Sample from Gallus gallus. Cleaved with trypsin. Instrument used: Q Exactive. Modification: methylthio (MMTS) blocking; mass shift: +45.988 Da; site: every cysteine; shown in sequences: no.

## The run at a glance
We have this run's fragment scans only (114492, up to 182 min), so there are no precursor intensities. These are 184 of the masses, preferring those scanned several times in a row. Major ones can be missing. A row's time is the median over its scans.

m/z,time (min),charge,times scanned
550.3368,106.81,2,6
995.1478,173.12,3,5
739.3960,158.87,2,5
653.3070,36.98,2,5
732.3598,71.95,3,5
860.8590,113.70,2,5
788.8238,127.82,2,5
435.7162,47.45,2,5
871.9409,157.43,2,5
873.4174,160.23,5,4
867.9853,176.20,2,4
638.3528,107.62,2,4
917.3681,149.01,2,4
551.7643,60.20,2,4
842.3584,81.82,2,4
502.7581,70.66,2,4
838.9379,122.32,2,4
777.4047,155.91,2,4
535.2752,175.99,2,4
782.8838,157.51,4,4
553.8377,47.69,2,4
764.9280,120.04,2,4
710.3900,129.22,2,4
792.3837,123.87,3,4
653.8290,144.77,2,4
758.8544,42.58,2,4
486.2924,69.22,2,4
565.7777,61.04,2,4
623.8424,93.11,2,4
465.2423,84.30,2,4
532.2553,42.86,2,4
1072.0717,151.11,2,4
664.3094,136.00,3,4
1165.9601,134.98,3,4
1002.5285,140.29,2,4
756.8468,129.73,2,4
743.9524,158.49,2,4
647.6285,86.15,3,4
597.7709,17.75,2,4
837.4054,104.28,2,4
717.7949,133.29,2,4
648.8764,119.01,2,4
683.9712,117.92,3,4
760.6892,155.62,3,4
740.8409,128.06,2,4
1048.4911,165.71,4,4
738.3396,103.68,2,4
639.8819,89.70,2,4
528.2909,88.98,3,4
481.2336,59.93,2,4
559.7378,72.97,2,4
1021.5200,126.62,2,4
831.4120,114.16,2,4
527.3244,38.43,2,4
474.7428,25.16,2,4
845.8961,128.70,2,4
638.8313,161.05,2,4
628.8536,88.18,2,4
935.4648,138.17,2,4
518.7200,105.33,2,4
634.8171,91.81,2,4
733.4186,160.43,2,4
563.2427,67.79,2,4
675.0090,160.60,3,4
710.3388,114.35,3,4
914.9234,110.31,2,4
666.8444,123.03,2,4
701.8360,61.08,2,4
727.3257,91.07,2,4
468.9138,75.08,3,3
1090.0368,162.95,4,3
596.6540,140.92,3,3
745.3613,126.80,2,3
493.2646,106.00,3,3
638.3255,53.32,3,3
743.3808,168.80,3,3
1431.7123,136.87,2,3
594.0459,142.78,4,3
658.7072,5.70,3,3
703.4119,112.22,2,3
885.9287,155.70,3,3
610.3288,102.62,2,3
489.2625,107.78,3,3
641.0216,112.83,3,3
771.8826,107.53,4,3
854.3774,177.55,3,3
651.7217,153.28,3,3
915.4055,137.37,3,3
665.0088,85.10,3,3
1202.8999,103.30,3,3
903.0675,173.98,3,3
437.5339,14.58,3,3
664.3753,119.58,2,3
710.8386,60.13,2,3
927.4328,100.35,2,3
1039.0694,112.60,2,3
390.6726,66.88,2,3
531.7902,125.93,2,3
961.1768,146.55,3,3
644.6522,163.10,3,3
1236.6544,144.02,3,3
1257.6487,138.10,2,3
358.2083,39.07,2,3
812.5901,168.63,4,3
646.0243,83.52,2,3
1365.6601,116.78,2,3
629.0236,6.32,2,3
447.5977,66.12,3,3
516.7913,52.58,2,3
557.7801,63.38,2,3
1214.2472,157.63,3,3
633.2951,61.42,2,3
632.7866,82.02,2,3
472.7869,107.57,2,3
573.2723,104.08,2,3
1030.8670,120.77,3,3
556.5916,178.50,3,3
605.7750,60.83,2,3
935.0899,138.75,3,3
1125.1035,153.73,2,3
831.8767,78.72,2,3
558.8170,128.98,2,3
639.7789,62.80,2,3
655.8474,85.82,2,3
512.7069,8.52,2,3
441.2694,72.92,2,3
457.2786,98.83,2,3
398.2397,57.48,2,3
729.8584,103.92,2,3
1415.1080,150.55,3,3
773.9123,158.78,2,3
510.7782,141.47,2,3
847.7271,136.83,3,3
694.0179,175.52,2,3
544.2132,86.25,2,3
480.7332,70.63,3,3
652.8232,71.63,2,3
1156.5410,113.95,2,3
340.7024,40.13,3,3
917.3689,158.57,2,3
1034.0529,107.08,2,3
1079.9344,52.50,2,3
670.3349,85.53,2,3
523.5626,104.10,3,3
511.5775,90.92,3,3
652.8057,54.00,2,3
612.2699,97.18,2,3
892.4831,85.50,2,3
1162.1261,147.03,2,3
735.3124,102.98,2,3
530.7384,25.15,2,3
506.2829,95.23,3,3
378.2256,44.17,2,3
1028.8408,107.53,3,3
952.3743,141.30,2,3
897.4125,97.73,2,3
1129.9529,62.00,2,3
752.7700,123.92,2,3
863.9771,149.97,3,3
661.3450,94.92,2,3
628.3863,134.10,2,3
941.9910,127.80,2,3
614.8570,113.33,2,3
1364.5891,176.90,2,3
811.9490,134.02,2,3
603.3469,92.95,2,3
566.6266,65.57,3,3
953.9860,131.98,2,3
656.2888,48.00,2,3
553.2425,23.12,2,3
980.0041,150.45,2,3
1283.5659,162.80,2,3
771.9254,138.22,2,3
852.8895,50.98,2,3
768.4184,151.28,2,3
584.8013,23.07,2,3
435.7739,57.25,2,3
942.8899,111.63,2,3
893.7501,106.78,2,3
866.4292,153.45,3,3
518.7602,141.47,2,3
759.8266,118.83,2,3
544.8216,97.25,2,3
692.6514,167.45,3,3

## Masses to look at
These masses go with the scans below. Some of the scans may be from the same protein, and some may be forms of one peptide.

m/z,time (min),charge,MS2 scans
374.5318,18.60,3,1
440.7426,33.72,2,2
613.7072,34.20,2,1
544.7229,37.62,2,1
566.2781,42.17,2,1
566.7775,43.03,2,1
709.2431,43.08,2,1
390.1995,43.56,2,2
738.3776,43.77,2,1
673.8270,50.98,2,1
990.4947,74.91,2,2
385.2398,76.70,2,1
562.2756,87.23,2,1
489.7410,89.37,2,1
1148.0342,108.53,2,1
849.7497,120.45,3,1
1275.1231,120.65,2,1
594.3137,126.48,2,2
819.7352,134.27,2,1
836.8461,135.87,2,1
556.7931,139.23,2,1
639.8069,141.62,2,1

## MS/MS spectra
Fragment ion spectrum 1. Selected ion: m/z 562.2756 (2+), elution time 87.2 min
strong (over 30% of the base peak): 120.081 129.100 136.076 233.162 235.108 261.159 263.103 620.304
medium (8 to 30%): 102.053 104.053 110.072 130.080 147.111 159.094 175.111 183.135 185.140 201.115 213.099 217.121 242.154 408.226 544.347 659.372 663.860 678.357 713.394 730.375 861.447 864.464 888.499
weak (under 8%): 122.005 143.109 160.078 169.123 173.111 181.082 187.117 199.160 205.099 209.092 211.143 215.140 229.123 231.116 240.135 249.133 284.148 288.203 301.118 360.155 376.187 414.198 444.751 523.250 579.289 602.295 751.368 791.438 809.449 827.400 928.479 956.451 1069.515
Match: DFLQPDFNK
Conf.: 99%
Other possibilities: nothing close
Source protein: Amidase domain-containing protein (FAAHL, A0A8V1A316)
Ions assigned: y1 147.11; y2 261.16; y3 408.23; y4 523.25; y5 620.30; y7 861.45; b2 263.10; b3 376.19; y5-18 602.30; a2 235.11; int PDF 360.16; imm(F) 120.08

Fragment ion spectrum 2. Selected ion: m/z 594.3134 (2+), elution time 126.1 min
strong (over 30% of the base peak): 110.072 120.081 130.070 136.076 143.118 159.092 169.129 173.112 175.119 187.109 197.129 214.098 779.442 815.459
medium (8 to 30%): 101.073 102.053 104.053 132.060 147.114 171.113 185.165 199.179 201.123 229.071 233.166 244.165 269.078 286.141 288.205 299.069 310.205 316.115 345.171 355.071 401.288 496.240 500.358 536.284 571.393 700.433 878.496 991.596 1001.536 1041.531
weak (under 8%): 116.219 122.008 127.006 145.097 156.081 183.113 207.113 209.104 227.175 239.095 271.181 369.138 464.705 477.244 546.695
Match: WWDEAVLLR
Conf.: 99%
Other possibilities: nothing close
Source protein: Amidase domain-containing protein (FAAHL, A0A8V1A316)
Ions assigned: y1 175.12; y2 288.21; y3 401.29; y4 500.36; y5 571.39; y6 700.43; y7 815.46; y8 1001.54; y2-17 271.18; a2 345.17; int DEA 316.12; imm(W) 159.09

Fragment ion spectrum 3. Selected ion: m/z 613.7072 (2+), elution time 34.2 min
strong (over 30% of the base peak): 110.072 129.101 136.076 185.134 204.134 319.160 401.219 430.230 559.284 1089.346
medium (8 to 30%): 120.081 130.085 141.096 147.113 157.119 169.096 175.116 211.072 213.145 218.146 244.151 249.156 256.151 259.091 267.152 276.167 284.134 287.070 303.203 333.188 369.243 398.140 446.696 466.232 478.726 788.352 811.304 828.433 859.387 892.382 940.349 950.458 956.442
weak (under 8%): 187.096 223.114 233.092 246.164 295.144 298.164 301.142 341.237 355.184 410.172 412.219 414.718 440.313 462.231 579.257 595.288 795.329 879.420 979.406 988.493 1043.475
Match: HCECAEEGTR
Conf.: 99%
Other possibilities: nothing close
Source protein: Cullin associated and neddylation dissociated 1 (CAND1, F1NHL2)
Ions assigned: y2 276.17; y3 333.19; y4 462.23; y7 811.30; y8 940.35; y9 1089.35; imm(H) 110.07

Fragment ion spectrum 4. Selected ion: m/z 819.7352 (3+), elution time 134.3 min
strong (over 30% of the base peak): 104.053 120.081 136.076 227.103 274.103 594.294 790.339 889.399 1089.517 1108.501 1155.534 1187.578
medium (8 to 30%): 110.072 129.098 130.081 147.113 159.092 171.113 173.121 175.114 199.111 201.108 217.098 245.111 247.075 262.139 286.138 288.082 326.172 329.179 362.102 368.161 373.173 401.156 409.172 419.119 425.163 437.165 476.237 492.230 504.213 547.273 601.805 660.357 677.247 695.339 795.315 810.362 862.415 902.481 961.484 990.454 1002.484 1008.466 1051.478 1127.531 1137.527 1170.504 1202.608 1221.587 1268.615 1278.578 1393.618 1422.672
Match: SLDIHEDPTFIPEVAAEVTEDK picked at isotope +2
Conf.: 90%
Other possibilities: nothing close
Source protein: Amidase domain-containing protein (FAAHL, A0A8V1A316)
Ions assigned: y1 147.11; y2 262.14; y4 492.23; y8 862.42; y9 961.48; y11 1187.58; y11^2 594.29; b6 695.34; b7 810.36; b9 1008.47; b10 1155.53; b11 1268.62; y2-17 245.11; y3-18 373.17; b8-18 889.40; b9-18 990.45; b10-18 1137.53; a10 1127.53; int PEV 326.17; imm(H) 110.07; imm(F) 120.08

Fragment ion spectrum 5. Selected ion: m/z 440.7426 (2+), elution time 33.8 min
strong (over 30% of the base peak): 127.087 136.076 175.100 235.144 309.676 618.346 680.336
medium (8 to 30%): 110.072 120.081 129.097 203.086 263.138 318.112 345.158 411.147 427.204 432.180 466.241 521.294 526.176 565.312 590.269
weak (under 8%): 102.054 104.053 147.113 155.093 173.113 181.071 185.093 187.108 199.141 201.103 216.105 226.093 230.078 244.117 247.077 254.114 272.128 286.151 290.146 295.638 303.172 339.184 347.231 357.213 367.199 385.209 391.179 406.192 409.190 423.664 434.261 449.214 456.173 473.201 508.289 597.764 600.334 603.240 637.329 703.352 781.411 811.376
Match: VYPSSLSK
Conf.: 90%
Other possibilities: VYPSSISK (prob. 10%)
Source protein: Cullin associated and neddylation dissociated 1 (CAND1, F1NHL2)
Ions assigned, assuming the first: y1 147.11; y3 347.23; y4 434.26; y5 521.29; y6 618.35; y6^2 309.68; y7 781.41; b2 263.14; y6-18 600.33; a2 235.14; int PSSL 385.21; imm(Y) 136.08
Further peaks fit a co-eluting peptide: AMDVYQR/2 at m/z 441.71, with b2 203.09; b3 318.11; y3 466.24; y4 565.31; y5 680.34; y6 811.38

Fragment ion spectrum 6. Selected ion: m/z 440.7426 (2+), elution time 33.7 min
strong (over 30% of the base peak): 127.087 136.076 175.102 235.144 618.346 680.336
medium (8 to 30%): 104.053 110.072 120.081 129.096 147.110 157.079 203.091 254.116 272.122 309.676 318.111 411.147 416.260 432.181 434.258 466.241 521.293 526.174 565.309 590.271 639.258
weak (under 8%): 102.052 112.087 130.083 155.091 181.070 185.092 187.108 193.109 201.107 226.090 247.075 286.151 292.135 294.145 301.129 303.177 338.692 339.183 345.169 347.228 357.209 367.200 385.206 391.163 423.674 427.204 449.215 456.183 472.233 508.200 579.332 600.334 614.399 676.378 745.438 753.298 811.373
Same precursor as scan 5 and at about the same time. Shared peaks include scan 5's y3, y4, y5, y6 and y6^2.
Match: VYPSSLSK
Conf.: 90%
Other possibilities: VYPSSISK (prob. 10%)
Source protein: Cullin associated and neddylation dissociated 1 (CAND1, F1NHL2)
Ions assigned, assuming the first: y3 347.23; y4 434.26; y5 521.29; y6 618.35; y6^2 309.68; y6-18 600.33; a2 235.14; int PSS 272.12; int PSSL 385.21; imm(Y) 136.08
Further peaks fit a co-eluting peptide: AMDVYQR/2 at m/z 441.71, with y2 303.18; b3 318.11; y3 466.24; y4 565.31; y5 680.34; y6 811.37

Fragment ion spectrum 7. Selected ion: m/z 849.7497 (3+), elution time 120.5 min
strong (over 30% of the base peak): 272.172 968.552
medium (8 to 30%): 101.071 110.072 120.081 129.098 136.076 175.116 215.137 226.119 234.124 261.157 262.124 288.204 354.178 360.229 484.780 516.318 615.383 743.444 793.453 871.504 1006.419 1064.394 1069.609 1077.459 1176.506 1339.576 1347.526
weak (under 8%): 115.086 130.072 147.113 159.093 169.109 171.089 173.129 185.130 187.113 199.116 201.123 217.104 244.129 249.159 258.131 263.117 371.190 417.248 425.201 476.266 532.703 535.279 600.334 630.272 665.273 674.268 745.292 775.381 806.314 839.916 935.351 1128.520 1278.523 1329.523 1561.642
Match: NFYDEHEEITSLTPQQVVELR
Conf.: 99%
Other possibilities: nothing close
Source protein: ATP-dependent RNA helicase DDX42 (DDX42, Q5F485)
Ions assigned: y1 175.12; y2 288.20; y3 417.25; y4 516.32; y5 615.38; y6 743.44; y7 871.50; y8 968.55; y8^2 484.78; y9 1069.61; b6 806.31; b7 935.35; b8 1064.39; b8^2 532.70; b10 1278.52; y8-17^2 476.27; b11-18^2 674.27; a2 234.12; int SL-28 173.13; int SL 201.12; int PQ 226.12; int PQQ 354.18; imm(Q) 101.07; imm(H) 110.07; imm(F) 120.08; imm(Y) 136.08

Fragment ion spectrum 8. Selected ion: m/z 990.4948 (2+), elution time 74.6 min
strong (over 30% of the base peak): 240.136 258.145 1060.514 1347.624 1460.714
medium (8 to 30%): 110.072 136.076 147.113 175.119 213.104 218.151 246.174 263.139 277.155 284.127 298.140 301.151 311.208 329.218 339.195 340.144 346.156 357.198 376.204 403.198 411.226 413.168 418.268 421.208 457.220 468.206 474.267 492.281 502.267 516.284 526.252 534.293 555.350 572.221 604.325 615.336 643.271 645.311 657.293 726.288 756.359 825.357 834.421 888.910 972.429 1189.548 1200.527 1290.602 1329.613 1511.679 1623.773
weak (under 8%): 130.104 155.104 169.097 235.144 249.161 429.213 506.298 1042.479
Match: VGTVYLGTEPETEDATVAK
Conf.: 99%
Other possibilities: nothing close
Source protein: Amidase domain-containing protein (FAAHL, A0A8V1A316)
Ions assigned: y1 147.11; y2 218.15; y4 418.27; y6 604.33; y8 834.42; y10 1060.51; y11 1189.55; y12 1290.60; y13 1347.62; y14 1460.71; y15 1623.77; b3 258.15; y13-18 1329.61; b3-18 240.14; b5-18 502.27; int VY-28 235.14; int YL-28 249.16; int VY 263.14; int YL 277.16; int GTVY 421.21; int PETED 572.22; imm(Y) 136.08

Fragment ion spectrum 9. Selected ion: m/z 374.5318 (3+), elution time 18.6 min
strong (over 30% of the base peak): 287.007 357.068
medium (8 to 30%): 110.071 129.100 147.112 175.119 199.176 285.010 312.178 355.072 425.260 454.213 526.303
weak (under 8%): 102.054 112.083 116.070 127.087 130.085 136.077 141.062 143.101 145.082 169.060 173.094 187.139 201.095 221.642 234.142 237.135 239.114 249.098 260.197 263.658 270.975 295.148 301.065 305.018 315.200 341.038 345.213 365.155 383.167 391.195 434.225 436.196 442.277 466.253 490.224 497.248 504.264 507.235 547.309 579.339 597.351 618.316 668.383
Match: HTGSAAATLHR
Conf.: 99%
Other possibilities: nothing close
Source protein: Amidase domain-containing protein (FAAHL, A0A8V1A316)
Ions assigned: y1 175.12; y2 312.18; y3 425.26; y4^2 263.66; y5 597.35; y6 668.38; b2 239.11; b4 383.17; y2-17 295.15; y5-18 579.34; b4-18 365.16; b5-18 436.20; b6-18 507.24; imm(H) 110.07

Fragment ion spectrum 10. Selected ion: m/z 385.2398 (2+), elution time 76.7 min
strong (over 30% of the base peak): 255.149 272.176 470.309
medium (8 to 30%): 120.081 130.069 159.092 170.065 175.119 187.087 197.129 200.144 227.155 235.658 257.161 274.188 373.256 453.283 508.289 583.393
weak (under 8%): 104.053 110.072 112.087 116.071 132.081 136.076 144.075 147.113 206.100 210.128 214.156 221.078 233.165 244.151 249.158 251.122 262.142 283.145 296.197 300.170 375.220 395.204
Match: unassigned

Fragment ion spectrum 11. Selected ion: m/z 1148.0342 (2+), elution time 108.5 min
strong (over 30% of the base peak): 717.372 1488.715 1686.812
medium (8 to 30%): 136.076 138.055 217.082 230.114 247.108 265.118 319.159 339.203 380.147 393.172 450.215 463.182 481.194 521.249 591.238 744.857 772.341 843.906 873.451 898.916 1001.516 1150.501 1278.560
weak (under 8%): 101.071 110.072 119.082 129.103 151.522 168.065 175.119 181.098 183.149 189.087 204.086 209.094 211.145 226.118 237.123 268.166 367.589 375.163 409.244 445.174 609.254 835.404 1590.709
Match: SEYTQPTPIQCQGVPVAMSGR
Conf.: 99%
Other possibilities: nothing close
Source protein: ATP-dependent RNA helicase DDX42 (DDX42, Q5F485)
Ions assigned: y1 175.12; y4 450.22; y5 521.25; y7 717.37; y9 873.45; y10 1001.52; y11 1150.50; y12 1278.56; y14 1488.72; y14^2 744.86; y16 1686.81; y16^2 843.91; b2 217.08; b3 380.15; b4 481.19; b5 609.25; y16-17^2 835.40; y17-18^2 898.92; b4-18 463.18; b5-18 591.24; a2 189.09; int PI-28 183.15; int PI 211.15; int QP 226.12; int TQ 230.11; int YT-28 237.12; int YT-18 247.11; int YT 265.12; int PVA 268.17; int PIQ 339.20; int PTPI 409.24; imm(Q) 101.07; imm(Y) 136.08

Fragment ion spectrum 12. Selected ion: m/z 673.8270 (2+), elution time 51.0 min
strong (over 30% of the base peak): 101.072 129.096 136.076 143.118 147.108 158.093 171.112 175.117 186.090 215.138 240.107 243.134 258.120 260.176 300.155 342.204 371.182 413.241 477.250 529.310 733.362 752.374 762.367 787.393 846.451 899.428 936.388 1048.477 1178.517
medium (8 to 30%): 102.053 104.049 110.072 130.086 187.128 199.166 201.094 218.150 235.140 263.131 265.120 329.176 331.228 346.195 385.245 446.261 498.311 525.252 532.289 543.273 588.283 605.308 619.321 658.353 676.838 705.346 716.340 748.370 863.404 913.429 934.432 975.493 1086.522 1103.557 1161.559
Match: NALNADETEIEK
Conf.: 90%
Other possibilities: nothing close
Source protein: ELMO domain containing 2 (ELMOD2, A0A8V0Y585)
Ions assigned: y5 619.32; y6 748.37; y7 863.40; y8 934.43; y9 1048.48; y10 1161.56; b2 186.09; y1-17 130.09; a2 158.09
Further peaks fit a co-eluting peptide: VAELCEEPKER/2 at m/z 674.81, with b2 171.11; y1 175.12; b3 300.16; b4 413.24; y4 529.31; y5 658.35; y6 787.39; y7 936.39; y9 1178.52

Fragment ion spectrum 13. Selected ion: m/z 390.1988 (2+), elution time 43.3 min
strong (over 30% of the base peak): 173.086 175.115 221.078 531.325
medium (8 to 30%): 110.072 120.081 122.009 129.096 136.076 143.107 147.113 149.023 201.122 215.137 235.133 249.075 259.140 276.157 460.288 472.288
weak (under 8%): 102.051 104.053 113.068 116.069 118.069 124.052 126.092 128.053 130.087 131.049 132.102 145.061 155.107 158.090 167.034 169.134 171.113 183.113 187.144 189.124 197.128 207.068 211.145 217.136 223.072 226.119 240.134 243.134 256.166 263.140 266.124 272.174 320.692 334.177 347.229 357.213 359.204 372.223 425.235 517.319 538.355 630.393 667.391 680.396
Match: CVAALTR
Conf.: 80%
Other possibilities: nothing close
Source protein: Cullin associated and neddylation dissociated 1 (CAND1, F1NHL2), if the peptide is right
Ions assigned: y4 460.29; y5 531.33; y6 630.39; b2 249.08; y1-17 158.09; y2-17 259.14; y3-17 372.22; a1 122.01; a2 221.08; int VA 171.11; int AAL 256.17; int AALT 357.21

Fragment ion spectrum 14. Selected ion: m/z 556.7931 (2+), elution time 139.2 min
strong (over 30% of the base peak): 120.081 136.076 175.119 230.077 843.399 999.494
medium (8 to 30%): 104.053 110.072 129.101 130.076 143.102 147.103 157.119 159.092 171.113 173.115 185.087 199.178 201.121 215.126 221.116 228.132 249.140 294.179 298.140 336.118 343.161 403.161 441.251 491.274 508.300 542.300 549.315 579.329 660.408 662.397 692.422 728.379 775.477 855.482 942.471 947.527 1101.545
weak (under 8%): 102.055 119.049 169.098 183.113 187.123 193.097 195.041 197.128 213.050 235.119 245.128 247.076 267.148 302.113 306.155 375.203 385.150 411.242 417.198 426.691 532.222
Match: LGVDWTFFK
Conf.: 99%
Other possibilities: nothing close
Source protein: Amidase domain-containing protein (FAAHL, A0A8V1A316)
Ions assigned: y2 294.18; y3 441.25; y4 542.30; y5 728.38; y6 843.40; y7 942.47; y8 999.49; b2 171.11; y1-18 129.10; int DWT-18 385.15; int DWT 403.16; imm(F) 120.08; imm(W) 159.09

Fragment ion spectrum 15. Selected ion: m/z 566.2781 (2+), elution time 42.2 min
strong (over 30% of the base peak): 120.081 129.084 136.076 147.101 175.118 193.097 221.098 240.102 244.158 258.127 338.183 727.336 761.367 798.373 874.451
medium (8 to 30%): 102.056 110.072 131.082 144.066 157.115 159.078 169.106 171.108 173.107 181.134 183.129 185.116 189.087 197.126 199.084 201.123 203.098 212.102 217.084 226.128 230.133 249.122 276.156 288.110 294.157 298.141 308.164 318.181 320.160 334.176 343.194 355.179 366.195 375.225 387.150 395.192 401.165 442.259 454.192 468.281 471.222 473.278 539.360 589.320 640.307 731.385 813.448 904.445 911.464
Match: GYLASGSSYAR
Conf.: 90%
Other possibilities: nothing close
Source protein: Cullin associated and neddylation dissociated 1 (CAND1, F1NHL2)
Ions assigned: y1 175.12; y6 640.31; y7 727.34; y8 798.37; y9 911.46; b3 334.18; a2 193.10; imm(Y) 136.08

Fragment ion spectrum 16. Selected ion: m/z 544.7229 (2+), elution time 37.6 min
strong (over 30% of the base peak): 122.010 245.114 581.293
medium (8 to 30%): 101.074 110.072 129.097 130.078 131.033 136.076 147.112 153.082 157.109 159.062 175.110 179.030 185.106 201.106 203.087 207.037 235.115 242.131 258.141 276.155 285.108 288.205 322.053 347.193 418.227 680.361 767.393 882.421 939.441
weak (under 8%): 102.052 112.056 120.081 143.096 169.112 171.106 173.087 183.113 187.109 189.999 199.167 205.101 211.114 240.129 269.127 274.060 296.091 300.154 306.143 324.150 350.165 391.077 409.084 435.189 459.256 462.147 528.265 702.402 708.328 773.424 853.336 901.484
Match: CGDSVYAAEK
Conf.: 99%
Other possibilities: nothing close
Source protein: Cysteine and glycine-rich protein 2 (CSRP2, P50460)
Ions assigned: y1 147.11; y2 276.16; y3 347.19; y4 418.23; y5 581.29; y6 680.36; y7 767.39; y8 882.42; y9 939.44; b3 322.05; b4 409.08; b4-18 391.08; a1 122.01; a2 179.03; int YAA 306.14; int YAAE 435.19; imm(Y) 136.08

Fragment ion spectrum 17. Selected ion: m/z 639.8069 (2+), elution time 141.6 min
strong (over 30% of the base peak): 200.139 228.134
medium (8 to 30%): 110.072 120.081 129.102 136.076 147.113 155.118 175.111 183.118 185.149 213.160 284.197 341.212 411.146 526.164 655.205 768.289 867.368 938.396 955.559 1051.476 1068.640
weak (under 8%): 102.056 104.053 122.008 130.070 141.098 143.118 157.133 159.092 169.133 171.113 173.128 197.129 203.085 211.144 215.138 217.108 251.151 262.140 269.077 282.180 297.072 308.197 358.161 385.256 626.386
Match: NIIAVLEDCDK
Conf.: 99%
Other possibilities: nothing close
Source protein: Amidase domain-containing protein (FAAHL, A0A8V1A316)
Ions assigned: y1 147.11; y2 262.14; y4 526.16; y5 655.21; y6 768.29; y8 938.40; y9 1051.48; b2 228.13; y1-18 129.10; a2 200.14; int AV-28 143.12; int AV 171.11; int VL 213.16; int IAV 284.20; int LED 358.16; imm(E) 102.06

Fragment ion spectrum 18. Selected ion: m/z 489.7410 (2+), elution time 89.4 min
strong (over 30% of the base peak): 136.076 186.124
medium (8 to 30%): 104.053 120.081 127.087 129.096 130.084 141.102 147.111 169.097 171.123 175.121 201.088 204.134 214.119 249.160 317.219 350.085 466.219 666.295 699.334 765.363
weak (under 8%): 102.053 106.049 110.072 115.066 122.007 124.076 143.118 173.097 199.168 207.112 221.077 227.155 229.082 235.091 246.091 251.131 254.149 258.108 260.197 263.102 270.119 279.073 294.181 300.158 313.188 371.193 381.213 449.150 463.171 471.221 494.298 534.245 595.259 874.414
Match: NVVAECLGK
Conf.: 99%
Other possibilities: nothing close
Source protein: Cullin associated and neddylation dissociated 1 (CAND1, F1NHL2)
Ions assigned: y1 147.11; y2 204.13; y3 317.22; y4 466.22; y5 595.26; y6 666.30; y7 765.36; b2 214.12; b3 313.19; y1-17 130.08; a2 186.12; int AE 201.09; int VAE 300.16; int AEC 350.09; int VAEC 449.15; int AECL 463.17

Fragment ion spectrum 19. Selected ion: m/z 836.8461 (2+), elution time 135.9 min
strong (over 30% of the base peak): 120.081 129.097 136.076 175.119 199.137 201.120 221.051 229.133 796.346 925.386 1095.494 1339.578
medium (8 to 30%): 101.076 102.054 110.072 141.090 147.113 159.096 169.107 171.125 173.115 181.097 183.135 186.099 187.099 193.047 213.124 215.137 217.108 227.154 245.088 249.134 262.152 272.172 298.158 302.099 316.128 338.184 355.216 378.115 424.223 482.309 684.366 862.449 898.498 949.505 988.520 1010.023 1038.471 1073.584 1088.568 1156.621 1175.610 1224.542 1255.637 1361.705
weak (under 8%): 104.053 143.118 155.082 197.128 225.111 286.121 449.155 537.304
Match: ACLDEGLEPVCFER
Conf.: 99%
Other possibilities: nothing close
Source protein: Flavin-containing monooxygenase 5 (DM5L, A0A8V0YK51)
Ions assigned: y1 175.12; y6 796.35; y7 925.39; y8 1038.47; y9 1095.49; y10 1224.54; y11 1339.58; b4 449.16; a2 193.05; int DEG 302.10; int CLD 378.12; imm(E) 102.05; imm(F) 120.08

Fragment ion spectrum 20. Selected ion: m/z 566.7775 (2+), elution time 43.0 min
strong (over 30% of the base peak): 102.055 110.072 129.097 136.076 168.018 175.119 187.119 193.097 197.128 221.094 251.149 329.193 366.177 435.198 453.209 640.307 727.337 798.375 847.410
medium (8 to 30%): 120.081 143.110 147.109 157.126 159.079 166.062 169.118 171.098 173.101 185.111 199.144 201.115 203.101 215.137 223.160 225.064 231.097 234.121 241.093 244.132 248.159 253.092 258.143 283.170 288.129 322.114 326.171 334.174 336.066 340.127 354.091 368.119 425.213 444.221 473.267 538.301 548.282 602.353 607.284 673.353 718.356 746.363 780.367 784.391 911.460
Match: GYLASGSSYAR picked at isotope +1
Conf.: 99%
Other possibilities: nothing close
Source protein: Cullin associated and neddylation dissociated 1 (CAND1, F1NHL2)
Ions assigned: y1 175.12; y6 640.31; y7 727.34; y8 798.38; y9 911.46; b2 221.09; b3 334.17; y8-18 780.37; a2 193.10; imm(Y) 136.08

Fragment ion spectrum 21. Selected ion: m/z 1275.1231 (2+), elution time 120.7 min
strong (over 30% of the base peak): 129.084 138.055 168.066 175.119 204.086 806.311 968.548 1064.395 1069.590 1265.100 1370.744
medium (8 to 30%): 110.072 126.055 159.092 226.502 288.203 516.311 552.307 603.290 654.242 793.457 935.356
Match: NFYDEHEEITSLTPQQVVELR picked at isotope +2
Conf.: 90%
Other possibilities: nothing close
Source protein: ATP-dependent RNA helicase DDX42 (DDX42, Q5F485)
Ions assigned: y1 175.12; y2 288.20; y4 516.31; y8 968.55; y9 1069.59; y12 1370.74; b6 806.31; b7 935.36; b8 1064.40; parent-18^2 1265.10; imm(H) 110.07

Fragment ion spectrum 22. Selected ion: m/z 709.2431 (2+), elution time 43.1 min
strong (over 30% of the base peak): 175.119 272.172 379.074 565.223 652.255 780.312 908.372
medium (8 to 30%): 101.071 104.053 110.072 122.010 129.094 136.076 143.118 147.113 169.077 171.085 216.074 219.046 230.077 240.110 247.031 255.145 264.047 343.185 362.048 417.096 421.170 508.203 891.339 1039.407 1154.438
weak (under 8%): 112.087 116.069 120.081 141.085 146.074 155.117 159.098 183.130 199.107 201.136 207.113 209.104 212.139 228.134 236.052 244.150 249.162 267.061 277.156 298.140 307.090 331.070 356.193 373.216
Match: CNDMQQSGSCPR
Conf.: 99%
Other possibilities: nothing close
Source protein: Unk zinc finger (UNK, F1P3C2)
Ions assigned: y1 175.12; y2 272.17; y3 421.17; y4 508.20; y5 565.22; y6 652.26; y7 780.31; y8 908.37; y9 1039.41; y10 1154.44; b2 264.05; b3 379.07; y2-17 255.15; y8-17 891.34; b3-17 362.05; a1 122.01; a2 236.05; int ND 230.08; imm(Q) 101.07; imm(M) 104.05; imm(R-17) 112.09

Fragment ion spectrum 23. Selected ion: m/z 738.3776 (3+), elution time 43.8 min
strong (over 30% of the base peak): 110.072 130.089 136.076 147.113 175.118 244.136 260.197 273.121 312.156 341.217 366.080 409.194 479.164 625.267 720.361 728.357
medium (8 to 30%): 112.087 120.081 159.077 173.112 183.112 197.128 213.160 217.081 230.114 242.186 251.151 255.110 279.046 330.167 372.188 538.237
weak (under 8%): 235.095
Match: no reliable match

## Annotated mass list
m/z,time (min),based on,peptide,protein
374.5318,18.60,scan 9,HTGSAAATLHR,FAAHL
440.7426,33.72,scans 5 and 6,VYPSSLSK,CAND1
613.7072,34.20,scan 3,HCECAEEGTR,CAND1
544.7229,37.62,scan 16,CGDSVYAAEK,CSRP2
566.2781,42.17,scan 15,GYLASGSSYAR,CAND1
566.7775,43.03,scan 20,GYLASGSSYAR picked at isotope +1,CAND1
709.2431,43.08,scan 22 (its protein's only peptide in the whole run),CNDMQQSGSCPR,UNK (rests on one peptide)
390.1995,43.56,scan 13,CVAALTR (uncertain),"CAND1, if the peptide is right"
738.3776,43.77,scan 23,unknown,-
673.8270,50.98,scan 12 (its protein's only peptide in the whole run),NALNADETEIEK,ELMOD2 (rests on one peptide)
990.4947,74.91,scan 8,VGTVYLGTEPETEDATVAK,FAAHL
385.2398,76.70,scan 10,unknown,-
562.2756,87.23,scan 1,DFLQPDFNK,FAAHL
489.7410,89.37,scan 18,NVVAECLGK,CAND1
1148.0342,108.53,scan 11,SEYTQPTPIQCQGVPVAMSGR,DDX42
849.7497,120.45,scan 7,NFYDEHEEITSLTPQQVVELR,DDX42
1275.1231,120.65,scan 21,NFYDEHEEITSLTPQQVVELR picked at isotope +2,DDX42
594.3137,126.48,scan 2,WWDEAVLLR,FAAHL
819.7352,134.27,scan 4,SLDIHEDPTFIPEVAAEVTEDK picked at isotope +2,FAAHL
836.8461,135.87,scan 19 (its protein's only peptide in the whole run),ACLDEGLEPVCFER,DM5L (rests on one peptide)
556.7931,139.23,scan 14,LGVDWTFFK,FAAHL
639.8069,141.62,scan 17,NIIAVLEDCDK,FAAHL

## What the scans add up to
- Scans 1, 2, 4, 8, 9, 14 and 17: 7 peptides of Amidase domain-containing protein (FAAHL, A0A8V1A316). These scans cover residues 25-35, 91-112, 162-172, 228-246, 400-408, 457-465 and 579-587 of its 610 residues.
- Scans 3, 5, 6, 15, 18 and 20: 4 peptides of Cullin associated and neddylation dissociated 1 (CAND1, F1NHL2). These scans cover residues 722-729, 939-957 and 972-982 of its 1230 residues. Scan 13 may belong here too.
- Scans 7, 11 and 21: 2 peptides of ATP-dependent RNA helicase DDX42 (DDX42, Q5F485). These scans cover residues 216-236 and 271-291 of its 944 residues.